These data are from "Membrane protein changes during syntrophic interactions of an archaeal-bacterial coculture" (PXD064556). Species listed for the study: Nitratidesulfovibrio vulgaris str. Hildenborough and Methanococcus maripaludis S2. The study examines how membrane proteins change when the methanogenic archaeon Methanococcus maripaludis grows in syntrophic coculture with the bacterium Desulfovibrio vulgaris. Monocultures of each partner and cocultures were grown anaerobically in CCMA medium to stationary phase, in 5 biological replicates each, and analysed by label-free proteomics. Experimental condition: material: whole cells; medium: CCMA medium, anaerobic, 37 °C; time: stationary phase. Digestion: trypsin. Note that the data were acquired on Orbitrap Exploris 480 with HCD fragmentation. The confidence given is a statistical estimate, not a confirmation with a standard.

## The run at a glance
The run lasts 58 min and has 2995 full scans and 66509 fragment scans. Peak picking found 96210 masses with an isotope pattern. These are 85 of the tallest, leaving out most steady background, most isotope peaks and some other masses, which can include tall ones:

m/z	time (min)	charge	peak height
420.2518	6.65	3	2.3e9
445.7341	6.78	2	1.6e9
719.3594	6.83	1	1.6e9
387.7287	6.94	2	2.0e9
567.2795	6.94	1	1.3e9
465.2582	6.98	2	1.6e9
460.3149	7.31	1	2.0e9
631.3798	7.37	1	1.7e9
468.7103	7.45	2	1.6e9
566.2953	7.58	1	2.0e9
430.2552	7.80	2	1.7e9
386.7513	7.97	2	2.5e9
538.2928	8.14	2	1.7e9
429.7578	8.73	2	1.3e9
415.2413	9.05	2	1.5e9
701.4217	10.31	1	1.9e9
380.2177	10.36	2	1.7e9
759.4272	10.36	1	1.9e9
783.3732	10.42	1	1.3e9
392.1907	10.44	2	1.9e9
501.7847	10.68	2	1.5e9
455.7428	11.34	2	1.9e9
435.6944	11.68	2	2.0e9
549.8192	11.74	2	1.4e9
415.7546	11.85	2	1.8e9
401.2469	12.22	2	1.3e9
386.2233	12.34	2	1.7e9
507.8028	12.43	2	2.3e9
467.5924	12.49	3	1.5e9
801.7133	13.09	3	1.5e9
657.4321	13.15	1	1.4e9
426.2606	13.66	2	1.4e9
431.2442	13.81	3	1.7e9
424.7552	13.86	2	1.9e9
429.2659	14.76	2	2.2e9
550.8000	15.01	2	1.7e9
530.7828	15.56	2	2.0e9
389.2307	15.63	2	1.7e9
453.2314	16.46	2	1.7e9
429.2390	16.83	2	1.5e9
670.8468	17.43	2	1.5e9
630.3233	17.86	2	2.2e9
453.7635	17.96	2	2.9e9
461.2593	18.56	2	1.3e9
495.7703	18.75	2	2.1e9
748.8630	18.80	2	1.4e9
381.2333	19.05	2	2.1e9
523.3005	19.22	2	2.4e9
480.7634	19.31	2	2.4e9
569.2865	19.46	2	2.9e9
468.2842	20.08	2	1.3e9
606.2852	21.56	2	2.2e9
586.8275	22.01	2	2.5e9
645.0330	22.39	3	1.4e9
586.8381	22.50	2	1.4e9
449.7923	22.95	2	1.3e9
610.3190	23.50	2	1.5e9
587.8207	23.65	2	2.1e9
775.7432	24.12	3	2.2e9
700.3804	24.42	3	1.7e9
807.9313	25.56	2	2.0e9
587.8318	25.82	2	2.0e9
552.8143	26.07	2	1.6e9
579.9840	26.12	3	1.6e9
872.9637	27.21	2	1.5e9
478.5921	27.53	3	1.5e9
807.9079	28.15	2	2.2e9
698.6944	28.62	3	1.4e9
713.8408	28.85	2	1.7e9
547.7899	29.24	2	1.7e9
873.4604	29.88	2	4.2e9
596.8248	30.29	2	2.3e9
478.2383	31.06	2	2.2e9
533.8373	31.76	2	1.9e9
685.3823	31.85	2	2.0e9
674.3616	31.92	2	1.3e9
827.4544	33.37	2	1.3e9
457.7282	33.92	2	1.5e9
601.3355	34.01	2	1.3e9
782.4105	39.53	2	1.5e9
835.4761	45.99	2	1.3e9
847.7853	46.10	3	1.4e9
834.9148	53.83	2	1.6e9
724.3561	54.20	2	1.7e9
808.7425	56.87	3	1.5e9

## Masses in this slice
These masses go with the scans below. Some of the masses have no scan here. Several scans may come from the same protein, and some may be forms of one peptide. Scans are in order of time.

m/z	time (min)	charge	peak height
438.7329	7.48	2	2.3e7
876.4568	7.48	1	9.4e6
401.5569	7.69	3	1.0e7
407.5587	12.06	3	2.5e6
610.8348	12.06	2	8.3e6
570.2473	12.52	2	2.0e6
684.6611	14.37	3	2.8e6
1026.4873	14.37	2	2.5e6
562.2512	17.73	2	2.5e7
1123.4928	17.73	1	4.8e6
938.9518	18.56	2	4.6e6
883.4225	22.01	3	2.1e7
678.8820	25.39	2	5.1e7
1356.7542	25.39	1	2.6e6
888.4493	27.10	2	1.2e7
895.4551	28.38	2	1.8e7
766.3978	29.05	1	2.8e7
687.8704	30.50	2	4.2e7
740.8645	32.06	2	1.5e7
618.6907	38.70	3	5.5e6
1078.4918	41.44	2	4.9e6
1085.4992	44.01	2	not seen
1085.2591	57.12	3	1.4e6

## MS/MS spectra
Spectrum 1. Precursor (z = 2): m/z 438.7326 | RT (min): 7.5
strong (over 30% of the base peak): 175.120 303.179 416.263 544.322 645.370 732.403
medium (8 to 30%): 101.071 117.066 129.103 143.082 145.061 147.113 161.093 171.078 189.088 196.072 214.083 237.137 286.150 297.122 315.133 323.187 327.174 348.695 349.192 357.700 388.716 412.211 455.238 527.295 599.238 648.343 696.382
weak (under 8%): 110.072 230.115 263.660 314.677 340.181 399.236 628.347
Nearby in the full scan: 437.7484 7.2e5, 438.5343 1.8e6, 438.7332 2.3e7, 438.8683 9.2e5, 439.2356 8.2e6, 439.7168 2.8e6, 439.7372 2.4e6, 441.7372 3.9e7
Fragment annotation:
* 175.120 = y1
* 303.179 = y2
* 416.263 = y3
* 544.322 = y4
* 645.370 = y5
* 323.187 = y5 2+
* 732.403 = y6
* 145.061 = b2
* 286.150 = y2-NH3
* 399.236 = y3-NH3
* 527.295 = y4-NH3
* 628.347 = y5-NH3
* 314.677 = y5-NH3 2+
* 357.700 = y6-H2O 2+
* 214.083 = b3-H2O
* 315.133 = b4-H2O
* 117.066 = a2
* 161.093 = int ST-CO
* 171.078 = int ST-H2O
* 189.088 = int ST
* 230.115 = int TQ
* 101.071 = imm. Q
Assignment: GSSTQLQR
Probability: 99%

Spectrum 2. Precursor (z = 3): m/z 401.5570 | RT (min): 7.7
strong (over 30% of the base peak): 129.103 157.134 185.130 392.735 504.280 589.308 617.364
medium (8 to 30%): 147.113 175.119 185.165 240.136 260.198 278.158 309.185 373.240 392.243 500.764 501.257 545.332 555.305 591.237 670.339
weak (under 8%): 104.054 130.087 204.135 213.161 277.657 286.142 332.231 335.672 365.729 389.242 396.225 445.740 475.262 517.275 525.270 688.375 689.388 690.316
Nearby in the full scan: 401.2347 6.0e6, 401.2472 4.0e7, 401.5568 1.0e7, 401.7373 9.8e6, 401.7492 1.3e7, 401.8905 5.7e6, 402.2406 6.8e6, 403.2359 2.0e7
Fragment annotation:
* 175.119 = y1
* 517.275 = y4
* 445.740 = y8 2+
* 185.130 = b2
* 500.764 = y9-H2O 2+
* 501.257 = y9-NH3 2+
* 157.134 = a2
Assignment: AIQSGTKDNIR
Probability: 90%

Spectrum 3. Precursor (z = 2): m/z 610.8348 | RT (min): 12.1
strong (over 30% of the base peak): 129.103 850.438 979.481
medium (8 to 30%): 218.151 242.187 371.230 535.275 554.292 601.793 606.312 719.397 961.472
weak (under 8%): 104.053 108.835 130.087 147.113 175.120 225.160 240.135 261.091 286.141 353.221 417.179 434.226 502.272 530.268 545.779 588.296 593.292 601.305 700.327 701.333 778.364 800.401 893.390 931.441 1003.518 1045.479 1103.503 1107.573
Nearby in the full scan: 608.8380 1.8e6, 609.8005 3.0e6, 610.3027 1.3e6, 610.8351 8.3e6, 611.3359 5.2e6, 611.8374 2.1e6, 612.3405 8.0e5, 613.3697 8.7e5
Fragment annotation:
* 147.113 = y1
* 218.151 = y2
* 434.226 = y4
* 535.275 = y5
* 606.312 = y6
* 719.397 = y7
* 850.438 = y8
* 979.481 = y9
* 1107.573 = y10
* 554.292 = y10 2+
* 242.187 = b2
* 371.230 = b3
* 502.272 = b4
* 1003.518 = b9
* 129.103 = y1-H2O
* 130.087 = y1-NH3
* 588.296 = y6-H2O
* 961.472 = y9-H2O
* 545.779 = y10-NH3 2+
* 225.160 = b2-NH3
* 353.221 = b3-H2O
* 261.091 = int EM
* 104.053 = imm. M
Assignment: LKEMIATSEAK
Probability: 99%

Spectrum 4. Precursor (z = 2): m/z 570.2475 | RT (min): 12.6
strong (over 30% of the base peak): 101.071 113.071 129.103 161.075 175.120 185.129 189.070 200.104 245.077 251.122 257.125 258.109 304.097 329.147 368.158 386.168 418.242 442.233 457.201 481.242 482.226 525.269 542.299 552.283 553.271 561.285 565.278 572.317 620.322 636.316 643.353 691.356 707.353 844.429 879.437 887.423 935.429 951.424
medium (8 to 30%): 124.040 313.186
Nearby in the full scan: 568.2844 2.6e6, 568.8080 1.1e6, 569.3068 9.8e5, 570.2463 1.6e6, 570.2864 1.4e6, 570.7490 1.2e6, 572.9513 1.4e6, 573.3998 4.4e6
Fragment annotation:
* 175.120 = y1
* 418.242 = y4
* 565.278 = y5
* 636.316 = y6
* 707.353 = y7
* 951.424 = y9
* 189.070 = b2
* 304.097 = b3
* 572.317 = y6-CH4SO
* 643.353 = y7-CH4SO
* 887.423 = y9-CH4SO
* 161.075 = a2
Assignment: GMDEAAM[Oxidation]SVGR
Probability: 99%

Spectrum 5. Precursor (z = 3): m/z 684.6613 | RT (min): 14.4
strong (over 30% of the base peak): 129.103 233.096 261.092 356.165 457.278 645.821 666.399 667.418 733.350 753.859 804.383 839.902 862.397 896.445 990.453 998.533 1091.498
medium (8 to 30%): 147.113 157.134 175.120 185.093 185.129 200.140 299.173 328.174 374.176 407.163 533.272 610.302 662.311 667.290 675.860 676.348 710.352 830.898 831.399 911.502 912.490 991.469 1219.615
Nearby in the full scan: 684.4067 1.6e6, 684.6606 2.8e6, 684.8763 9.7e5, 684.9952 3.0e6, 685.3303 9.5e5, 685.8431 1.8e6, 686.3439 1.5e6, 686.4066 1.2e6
Fragment annotation:
* 175.120 = y1
* 533.272 = y4
* 662.311 = y5
* 733.350 = y6
* 862.397 = y7
* 990.453 = y8
* 1091.498 = y9
* 610.302 = y10 2+
* 645.821 = y11 2+
* 753.859 = y13 2+
* 804.383 = y14 2+
* 839.902 = y15 2+
* 896.445 = y16 2+
* 261.092 = b2
* 374.176 = b3
* 830.898 = y15-H2O 2+
* 356.165 = b3-H2O
* 233.096 = a2
* 157.134 = int IA-CO
* 185.129 = int IA
* 200.140 = int AK
* 831.399 = y15-H2O 2+ iso1
Assignment: EMIATSEAKTQEAEEQTR
Probability: 99%

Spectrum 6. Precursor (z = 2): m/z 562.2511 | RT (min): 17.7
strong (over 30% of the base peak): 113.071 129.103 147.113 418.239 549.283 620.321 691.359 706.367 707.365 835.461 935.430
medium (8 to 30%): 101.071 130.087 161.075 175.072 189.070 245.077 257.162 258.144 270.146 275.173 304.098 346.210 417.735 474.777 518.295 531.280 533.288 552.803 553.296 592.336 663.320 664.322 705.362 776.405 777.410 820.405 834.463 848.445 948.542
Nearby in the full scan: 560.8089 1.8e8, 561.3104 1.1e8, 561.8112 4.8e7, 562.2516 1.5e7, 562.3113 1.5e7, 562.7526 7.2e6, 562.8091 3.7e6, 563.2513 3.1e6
Relative to scan 4, this peptide measures about 15.99 Da lighter. Shared peaks include that scan's b2, b3 and y4. Moved by the same mass: scan 4's y5 to 549.283, y6 to 620.321, y7 to 691.359, y9 to 935.430.
Fragment annotation:
* 418.239 = y4
* 549.283 = y5
* 620.321 = y6
* 691.359 = y7
* 820.405 = y8
* 935.430 = y9
* 189.070 = b2
* 304.098 = b3
* 161.075 = a2
Assignment: GMDEAAMSVGR
Probability: 99%

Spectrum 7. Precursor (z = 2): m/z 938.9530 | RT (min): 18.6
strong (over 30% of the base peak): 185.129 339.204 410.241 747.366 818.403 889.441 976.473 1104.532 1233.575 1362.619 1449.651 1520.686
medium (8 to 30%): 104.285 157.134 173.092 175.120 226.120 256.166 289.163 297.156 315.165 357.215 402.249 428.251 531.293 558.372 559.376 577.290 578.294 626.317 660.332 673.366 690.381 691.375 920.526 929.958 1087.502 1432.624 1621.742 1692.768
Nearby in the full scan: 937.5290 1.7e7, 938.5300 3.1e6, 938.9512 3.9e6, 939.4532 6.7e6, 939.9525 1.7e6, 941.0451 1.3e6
Fragment annotation:
* 175.120 = y1
* 289.163 = y2
* 402.249 = y3
* 531.293 = y4
* 660.332 = y5
* 747.366 = y6
* 818.403 = y7
* 889.441 = y8
* 976.473 = y9
* 1104.532 = y10
* 1233.575 = y11
* 1362.619 = y12
* 1449.651 = y13
* 1520.686 = y14
* 1621.742 = y15
* 1692.768 = y16
* 185.129 = b2
* 256.166 = b3
* 357.215 = b4
* 428.251 = b5
* 1087.502 = y10-NH3
* 1432.624 = y13-NH3
* 339.204 = b4-H2O
* 410.241 = b5-H2O
* 626.317 = b7-H2O
* 157.134 = a2
* 173.092 = int AT
Assignment: AIATASEEQSAASEQ[Deamidated]INR
Probability: 98%

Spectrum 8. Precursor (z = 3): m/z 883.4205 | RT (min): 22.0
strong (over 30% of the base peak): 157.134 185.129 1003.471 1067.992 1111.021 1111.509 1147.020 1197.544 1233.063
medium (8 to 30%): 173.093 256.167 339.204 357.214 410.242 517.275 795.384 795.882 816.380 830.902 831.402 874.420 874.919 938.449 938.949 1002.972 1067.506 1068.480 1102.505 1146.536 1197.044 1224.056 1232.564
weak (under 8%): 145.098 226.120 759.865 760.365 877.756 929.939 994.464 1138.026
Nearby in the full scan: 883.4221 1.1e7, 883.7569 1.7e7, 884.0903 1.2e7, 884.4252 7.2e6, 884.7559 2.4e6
Compared with scan 7, this peptide measures about 771.35 Da heavier. The peaks in common include scan 7's b2, b3 and b4.
Fragment annotation:
* 517.275 = y4
* 759.865 = y13 2+
* 795.384 = y14 2+
* 830.902 = y15 2+
* 874.420 = y16 2+
* 938.449 = y17 2+
* 1002.972 = y18 2+
* 1111.021 = y20 2+
* 1146.536 = y21 2+
* 1197.044 = y22 2+
* 1232.564 = y23 2+
* 185.129 = b2
* 256.167 = b3
* 357.214 = b4
* 929.939 = b18 2+
* 994.464 = y18-NH3 2+
* 1102.505 = y20-NH3 2+
* 1138.026 = y21-NH3 2+
* 1224.056 = y23-NH3 2+
* 339.204 = b4-H2O
* 410.242 = b5-H2O
* 157.134 = a2
* 877.756 = precursor-NH3 3+
* 145.098 = int AT-CO
* 173.093 = int AT
* 760.365 = y13 2+ iso1
* 795.882 = y14 2+ iso1
* 831.402 = y15 2+ iso1
* 874.919 = y16 2+ iso1
* 938.949 = y17 2+ iso1
* 1003.471 = y18 2+ iso1
Assignment: AIATASEEQSAASEQIN[Deamidated]RGTDEVNR
Probability: 60%
Close rivals: AIATASEEQSAASEQ[Deamidated]INRGTDEVNR - 35%
Positional isomers that this scan does not fully resolve.

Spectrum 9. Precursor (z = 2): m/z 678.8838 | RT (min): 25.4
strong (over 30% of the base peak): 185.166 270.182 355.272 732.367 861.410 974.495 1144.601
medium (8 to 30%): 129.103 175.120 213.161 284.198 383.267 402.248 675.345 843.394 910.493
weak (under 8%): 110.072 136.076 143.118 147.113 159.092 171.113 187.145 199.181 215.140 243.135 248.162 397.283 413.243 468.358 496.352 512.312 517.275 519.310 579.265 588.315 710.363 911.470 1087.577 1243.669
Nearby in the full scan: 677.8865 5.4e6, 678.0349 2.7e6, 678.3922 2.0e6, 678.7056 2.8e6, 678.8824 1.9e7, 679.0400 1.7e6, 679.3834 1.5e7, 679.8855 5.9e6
Fragment annotation:
* 175.120 = y1
* 402.248 = y3
* 517.275 = y4
* 588.315 = y5
* 675.345 = y6
* 732.367 = y7
* 861.410 = y8
* 974.495 = y9
* 1087.577 = y10
* 1144.601 = y11
* 1243.669 = y12
* 213.161 = b2
* 270.182 = b3
* 383.267 = b4
* 496.352 = b5
* 843.394 = y8-H2O
* 185.166 = a2
* 355.272 = a4
* 468.358 = a5
* 143.118 = int GL-CO
* 171.113 = int GL
* 215.140 = int IE-CO
* 243.135 = int IE
* 284.198 = int GLI
* 413.243 = int GLIE
Assignment: IVGLIEGSADQVR
Probability: 99%

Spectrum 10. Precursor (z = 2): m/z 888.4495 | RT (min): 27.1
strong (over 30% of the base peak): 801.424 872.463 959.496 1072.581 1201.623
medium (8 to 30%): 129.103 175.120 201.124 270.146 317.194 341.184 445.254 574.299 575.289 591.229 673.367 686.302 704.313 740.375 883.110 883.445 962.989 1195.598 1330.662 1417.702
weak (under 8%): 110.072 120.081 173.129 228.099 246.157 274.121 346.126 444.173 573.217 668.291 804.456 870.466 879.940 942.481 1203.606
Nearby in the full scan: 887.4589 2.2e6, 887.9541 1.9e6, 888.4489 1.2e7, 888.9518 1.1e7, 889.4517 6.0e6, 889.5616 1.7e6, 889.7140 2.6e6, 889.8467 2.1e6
Fragment annotation:
* 175.120 = y1
* 246.157 = y2
* 317.194 = y3
* 445.254 = y4
* 574.299 = y5
* 673.367 = y6
* 801.424 = y7
* 872.463 = y8
* 959.496 = y9
* 1072.581 = y10
* 1201.623 = y11
* 1330.662 = y12
* 1417.702 = y13
* 201.124 = b2
* 704.313 = b7
* 270.146 = b3-H2O
* 341.184 = b4-H2O
* 686.302 = b7-H2O
* 173.129 = a2
* 879.940 = precursor-NH3 2+
* 346.126 = int SEE
Assignment: ISSASEELSAQVEQAAR
Probability: 99%

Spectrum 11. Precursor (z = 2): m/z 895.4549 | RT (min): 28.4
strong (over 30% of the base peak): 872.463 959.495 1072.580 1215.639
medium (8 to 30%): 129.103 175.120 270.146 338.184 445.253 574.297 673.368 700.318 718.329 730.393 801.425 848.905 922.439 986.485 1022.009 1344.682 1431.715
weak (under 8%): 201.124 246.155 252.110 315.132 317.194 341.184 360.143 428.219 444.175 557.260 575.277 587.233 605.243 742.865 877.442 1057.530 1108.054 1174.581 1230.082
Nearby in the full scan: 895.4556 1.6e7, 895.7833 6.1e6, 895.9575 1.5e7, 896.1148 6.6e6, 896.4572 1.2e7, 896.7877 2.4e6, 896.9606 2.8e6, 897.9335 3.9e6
Relative to scan 10, this peptide measures about 14.01 Da heavier. Shared peaks include that scan's y3, y4, y5, y6, y7, y8, y9 and y10. Shifted by that mass: that scan's b7 to 718.329, y11 to 1215.639, y12 to 1344.682, y13 to 1431.715.
Fragment annotation:
* 175.120 = y1
* 246.155 = y2
* 317.194 = y3
* 445.253 = y4
* 574.297 = y5
* 673.368 = y6
* 801.425 = y7
* 872.463 = y8
* 959.495 = y9
* 1072.580 = y10
* 1215.639 = y11
* 1344.682 = y12
* 1431.715 = y13
* 201.124 = b2
* 718.329 = b7
* 270.146 = b3-H2O
* 341.184 = b4-H2O
* 428.219 = b5-H2O
* 557.260 = b6-H2O
* 700.318 = b7-H2O
* 360.143 = int SEE[Methyl]
Assignment: ISSASEE[Methyl]LSAQVEQAAR
Probability: 90%

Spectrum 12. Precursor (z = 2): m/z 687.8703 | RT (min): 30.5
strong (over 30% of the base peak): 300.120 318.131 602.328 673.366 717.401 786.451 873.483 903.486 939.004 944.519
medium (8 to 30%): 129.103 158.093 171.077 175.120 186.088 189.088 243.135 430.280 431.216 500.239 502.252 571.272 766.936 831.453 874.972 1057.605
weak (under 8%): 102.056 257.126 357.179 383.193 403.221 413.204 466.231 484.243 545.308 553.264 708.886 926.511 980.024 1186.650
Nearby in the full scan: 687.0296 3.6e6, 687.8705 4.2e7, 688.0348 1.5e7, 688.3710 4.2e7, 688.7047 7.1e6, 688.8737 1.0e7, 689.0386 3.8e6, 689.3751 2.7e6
Fragment annotation:
* 175.120 = y1
* 430.280 = y4
* 545.308 = y5
* 602.328 = y6
* 673.366 = y7
* 786.451 = y8
* 873.483 = y9
* 944.519 = y10
* 1057.605 = y11
* 1186.650 = y12
* 189.088 = b2
* 318.131 = b3
* 431.216 = b4
* 502.252 = b5
* 158.093 = y1-NH3
* 926.511 = y10-H2O
* 171.077 = b2-H2O
* 300.120 = b3-H2O
* 413.204 = b4-H2O
* 484.243 = b5-H2O
* 571.272 = b6-H2O
* 403.221 = a4
* 243.135 = int EL
* 357.179 = int IAGD
* 102.056 = imm. E
Assignment: STELASIAGDALAR
Probability: 99%

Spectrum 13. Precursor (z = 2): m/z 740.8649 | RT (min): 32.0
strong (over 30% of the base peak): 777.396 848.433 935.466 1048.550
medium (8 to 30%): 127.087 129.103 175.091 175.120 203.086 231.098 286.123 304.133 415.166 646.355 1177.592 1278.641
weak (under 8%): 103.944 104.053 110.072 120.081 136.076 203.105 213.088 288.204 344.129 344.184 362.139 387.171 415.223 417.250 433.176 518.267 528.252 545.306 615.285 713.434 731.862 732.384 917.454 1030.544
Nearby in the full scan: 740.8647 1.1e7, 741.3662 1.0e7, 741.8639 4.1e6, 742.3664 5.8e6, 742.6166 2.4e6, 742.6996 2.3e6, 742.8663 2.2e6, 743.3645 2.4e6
Fragment annotation:
* 175.120 = y1
* 288.204 = y2
* 417.250 = y3
* 545.306 = y4
* 646.355 = y5
* 777.396 = y6
* 848.433 = y7
* 935.466 = y8
* 1048.550 = y9
* 1177.592 = y10
* 1278.641 = y11
* 203.086 = b2
* 304.133 = b3
* 433.176 = b4
* 917.454 = y8-H2O
* 1030.544 = y9-H2O
* 286.123 = b3-H2O
* 415.166 = b4-H2O
* 528.252 = b5-H2O
* 615.285 = b6-H2O
* 175.091 = a2
* 731.862 = precursor-H2O 2+
* 203.105 = int TE-CO
* 213.088 = int TE-H2O
* 231.098 = int TE
* 344.129 = int MTE-H2O
* 344.184 = int TEL
* 362.139 = int MTE
* 104.053 = imm. M
Assignment: AMTELSAMTQELR
Probability: 99%

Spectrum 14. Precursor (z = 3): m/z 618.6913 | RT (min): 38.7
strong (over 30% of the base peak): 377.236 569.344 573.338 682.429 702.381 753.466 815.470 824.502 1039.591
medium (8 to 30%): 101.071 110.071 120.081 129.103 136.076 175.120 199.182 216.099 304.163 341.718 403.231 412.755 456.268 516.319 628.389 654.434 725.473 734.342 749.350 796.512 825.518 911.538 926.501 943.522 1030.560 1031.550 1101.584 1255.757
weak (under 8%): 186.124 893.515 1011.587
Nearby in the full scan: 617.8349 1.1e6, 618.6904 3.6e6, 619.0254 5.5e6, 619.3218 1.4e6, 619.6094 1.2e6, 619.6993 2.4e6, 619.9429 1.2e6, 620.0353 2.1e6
Fragment annotation:
* 175.120 = y1
* 304.163 = y2
* 403.231 = y3
* 516.319 = y4
* 573.338 = y5
* 702.381 = y6
* 815.470 = y7
* 943.522 = y8
* 1030.560 = y9
* 1101.584 = y10
* 569.344 = b5
* 682.429 = b6
* 341.718 = b6 2+
* 753.466 = b7
* 377.236 = b7 2+
* 824.502 = b8
* 412.755 = b8 2+
* 911.538 = b9
* 456.268 = b9 2+
* 1039.591 = b10
* 926.501 = y8-NH3
* 654.434 = a6
* 725.473 = a7
* 796.512 = a8
* 216.099 = int SQ
* 101.071 = imm. Q
Assignment: REGLLLAASQLEGIVER
Probability: 99%

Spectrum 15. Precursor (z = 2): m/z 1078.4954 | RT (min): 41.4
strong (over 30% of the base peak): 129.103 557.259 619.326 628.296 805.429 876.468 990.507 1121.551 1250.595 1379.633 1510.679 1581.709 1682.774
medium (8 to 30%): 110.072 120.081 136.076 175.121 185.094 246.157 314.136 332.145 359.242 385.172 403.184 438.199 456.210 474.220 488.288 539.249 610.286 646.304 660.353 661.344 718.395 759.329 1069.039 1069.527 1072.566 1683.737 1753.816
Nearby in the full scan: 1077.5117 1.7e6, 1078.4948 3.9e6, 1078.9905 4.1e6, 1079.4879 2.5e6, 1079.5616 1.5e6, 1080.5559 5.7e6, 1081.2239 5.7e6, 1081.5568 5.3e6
Fragment annotation:
* 175.121 = y1
* 246.157 = y2
* 359.242 = y3
* 488.288 = y4
* 619.326 = y5
* 718.395 = y6
* 805.429 = y7
* 876.468 = y8
* 990.507 = y9
* 1121.551 = y10
* 1250.595 = y11
* 1379.633 = y12
* 1510.679 = y13
* 1581.709 = y14
* 1682.774 = y15
* 1753.816 = y16
* 332.145 = b3
* 403.184 = b4
* 474.220 = b5
* 646.304 = b7
* 185.094 = b2-H2O
* 314.136 = b3-H2O
* 385.172 = b4-H2O
* 456.210 = b5-H2O
* 557.259 = b6-H2O
* 628.296 = b7-H2O
* 759.329 = b8-H2O
Assignment: TTEAATAMEEMNASVMEIAR
Probability: 99%

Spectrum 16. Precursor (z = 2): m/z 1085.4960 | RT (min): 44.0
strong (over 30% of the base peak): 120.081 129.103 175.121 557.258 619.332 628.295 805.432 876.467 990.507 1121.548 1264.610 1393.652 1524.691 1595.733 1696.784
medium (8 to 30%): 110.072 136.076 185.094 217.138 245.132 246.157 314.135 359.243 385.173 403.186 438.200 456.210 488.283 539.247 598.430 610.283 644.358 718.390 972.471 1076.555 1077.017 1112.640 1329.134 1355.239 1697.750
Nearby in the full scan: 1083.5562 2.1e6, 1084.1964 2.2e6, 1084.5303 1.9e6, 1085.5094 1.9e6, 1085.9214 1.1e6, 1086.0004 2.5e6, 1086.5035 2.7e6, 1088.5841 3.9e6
Compared with scan 15, the neutral mass is about 14.00 Da heavier. The peaks in common include that scan's y3, y4, y5, y6, y7, y8, y9 and y10. Moved by the same mass: that scan's y11 to 1264.610, y12 to 1393.652, y13 to 1524.691, y14 to 1595.733, y15 to 1696.784.
Fragment annotation:
* 175.121 = y1
* 246.157 = y2
* 359.243 = y3
* 488.283 = y4
* 619.332 = y5
* 718.390 = y6
* 805.432 = y7
* 876.467 = y8
* 990.507 = y9
* 1121.548 = y10
* 1264.610 = y11
* 1393.652 = y12
* 1524.691 = y13
* 1595.733 = y14
* 1696.784 = y15
* 403.186 = b4
* 185.094 = b2-H2O
* 314.135 = b3-H2O
* 385.173 = b4-H2O
* 456.210 = b5-H2O
* 557.258 = b6-H2O
* 628.295 = b7-H2O
Assignment: TTEAATAMEE[Methyl]MNASVMEIAR
Probability: 90%

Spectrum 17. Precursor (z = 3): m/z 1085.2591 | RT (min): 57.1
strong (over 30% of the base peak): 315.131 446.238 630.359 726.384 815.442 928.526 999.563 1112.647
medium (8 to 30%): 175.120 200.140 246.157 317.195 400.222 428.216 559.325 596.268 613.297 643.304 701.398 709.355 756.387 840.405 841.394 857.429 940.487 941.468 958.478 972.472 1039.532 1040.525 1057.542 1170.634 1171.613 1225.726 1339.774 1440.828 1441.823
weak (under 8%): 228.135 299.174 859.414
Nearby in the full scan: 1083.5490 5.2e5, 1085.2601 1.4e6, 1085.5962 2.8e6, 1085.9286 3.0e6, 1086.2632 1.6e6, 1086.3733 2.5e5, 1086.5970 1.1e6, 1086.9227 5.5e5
Fragment annotation:
* 175.120 = y1
* 246.157 = y2
* 317.195 = y3
* 446.238 = y4
* 559.325 = y5
* 630.359 = y6
* 701.398 = y7
* 815.442 = y8
* 928.526 = y9
* 999.563 = y10
* 1112.647 = y11
* 1225.726 = y12
* 1339.774 = y13
* 1440.828 = y14
* 315.131 = b3
* 428.216 = b4
* 613.297 = b6
* 726.384 = b7
* 857.429 = b8
* 958.478 = b9
* 1057.542 = b10
* 1170.634 = b11
* 596.268 = b6-NH3
* 709.355 = b7-NH3
* 1039.532 = b10-H2O
* 400.222 = a4
* 200.140 = int NI-CO
* 228.135 = int NI
* 299.174 = int IGQ
* 1441.823 = y14 iso1
Assignment: AENIGQIMTVITDIADQTNLLALNAAIEAAR
Probability: 90%

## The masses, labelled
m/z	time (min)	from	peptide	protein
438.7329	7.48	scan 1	GSSTQLQR	Methyl-accepting chemotaxis protein (Q72EH0)
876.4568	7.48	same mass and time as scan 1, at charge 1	GSSTQLQR	Methyl-accepting chemotaxis protein (Q72EH0)
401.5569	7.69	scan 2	AIQSGTKDNIR	Methyl-accepting chemotaxis protein (Q72EH0)
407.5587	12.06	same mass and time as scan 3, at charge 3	LKEMIATSEAK	Methyl-accepting chemotaxis protein (Q72EH0)
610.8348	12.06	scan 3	LKEMIATSEAK	Methyl-accepting chemotaxis protein (Q72EH0)
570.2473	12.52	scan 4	GMDEAAM[Oxidation]SVGR	Methyl-accepting chemotaxis protein (Q72EH0)
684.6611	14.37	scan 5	EMIATSEAKTQEAEEQTR	Methyl-accepting chemotaxis protein (Q72EH0)
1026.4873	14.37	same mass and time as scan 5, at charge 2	EMIATSEAKTQEAEEQTR	Methyl-accepting chemotaxis protein (Q72EH0)
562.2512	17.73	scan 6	GMDEAAMSVGR	Methyl-accepting chemotaxis protein (Q72EH0)
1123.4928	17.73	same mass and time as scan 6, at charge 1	GMDEAAMSVGR	Methyl-accepting chemotaxis protein (Q72EH0)
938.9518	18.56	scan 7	AIATASEEQSAASEQ[Deamidated]INR	Methyl-accepting chemotaxis protein (Q72EH0)
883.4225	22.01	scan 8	AIATASEEQSAASEQIN[Deamidated]RGTDEVNR (site uncertain)	Methyl-accepting chemotaxis protein (Q72EH0)
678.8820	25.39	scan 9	IVGLIEGSADQVR	Methyl-accepting chemotaxis protein (Q72EH0)
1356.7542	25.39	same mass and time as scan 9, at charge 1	IVGLIEGSADQVR	Methyl-accepting chemotaxis protein (Q72EH0)
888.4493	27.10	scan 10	ISSASEELSAQVEQAAR	Methyl-accepting chemotaxis protein (Q72EH0)
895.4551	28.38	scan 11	ISSASEE[Methyl]LSAQVEQAAR	Methyl-accepting chemotaxis protein (Q72EH0)
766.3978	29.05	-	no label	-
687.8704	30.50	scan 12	STELASIAGDALAR	Methyl-accepting chemotaxis protein (Q72EH0)
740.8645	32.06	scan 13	AMTELSAMTQELR	Methyl-accepting chemotaxis protein (Q72EH0)
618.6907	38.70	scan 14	REGLLLAASQLEGIVER	Methyl-accepting chemotaxis protein (Q72EH0)
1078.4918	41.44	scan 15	TTEAATAMEEMNASVMEIAR	Methyl-accepting chemotaxis protein (Q72EH0)
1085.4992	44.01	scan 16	TTEAATAMEE[Methyl]MNASVMEIAR	Methyl-accepting chemotaxis protein (Q72EH0)
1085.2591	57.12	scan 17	AENIGQIMTVITDIADQTNLLALNAAIEAAR	Methyl-accepting chemotaxis protein (Q72EH0)

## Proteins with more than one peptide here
- Scans 1, 2, 3, 4, 5, 6, 7, 8, 9, 10, 11, 12, 13, 14, 15, 16 and 17: 14 peptides of Methyl-accepting chemotaxis protein (DVU_0608, Q72EH0, Nitratidesulfovibrio vulgaris). These scans cover residues 351-370, 391-452, 503-533, 568-641 and 656-668 of its 677 residues.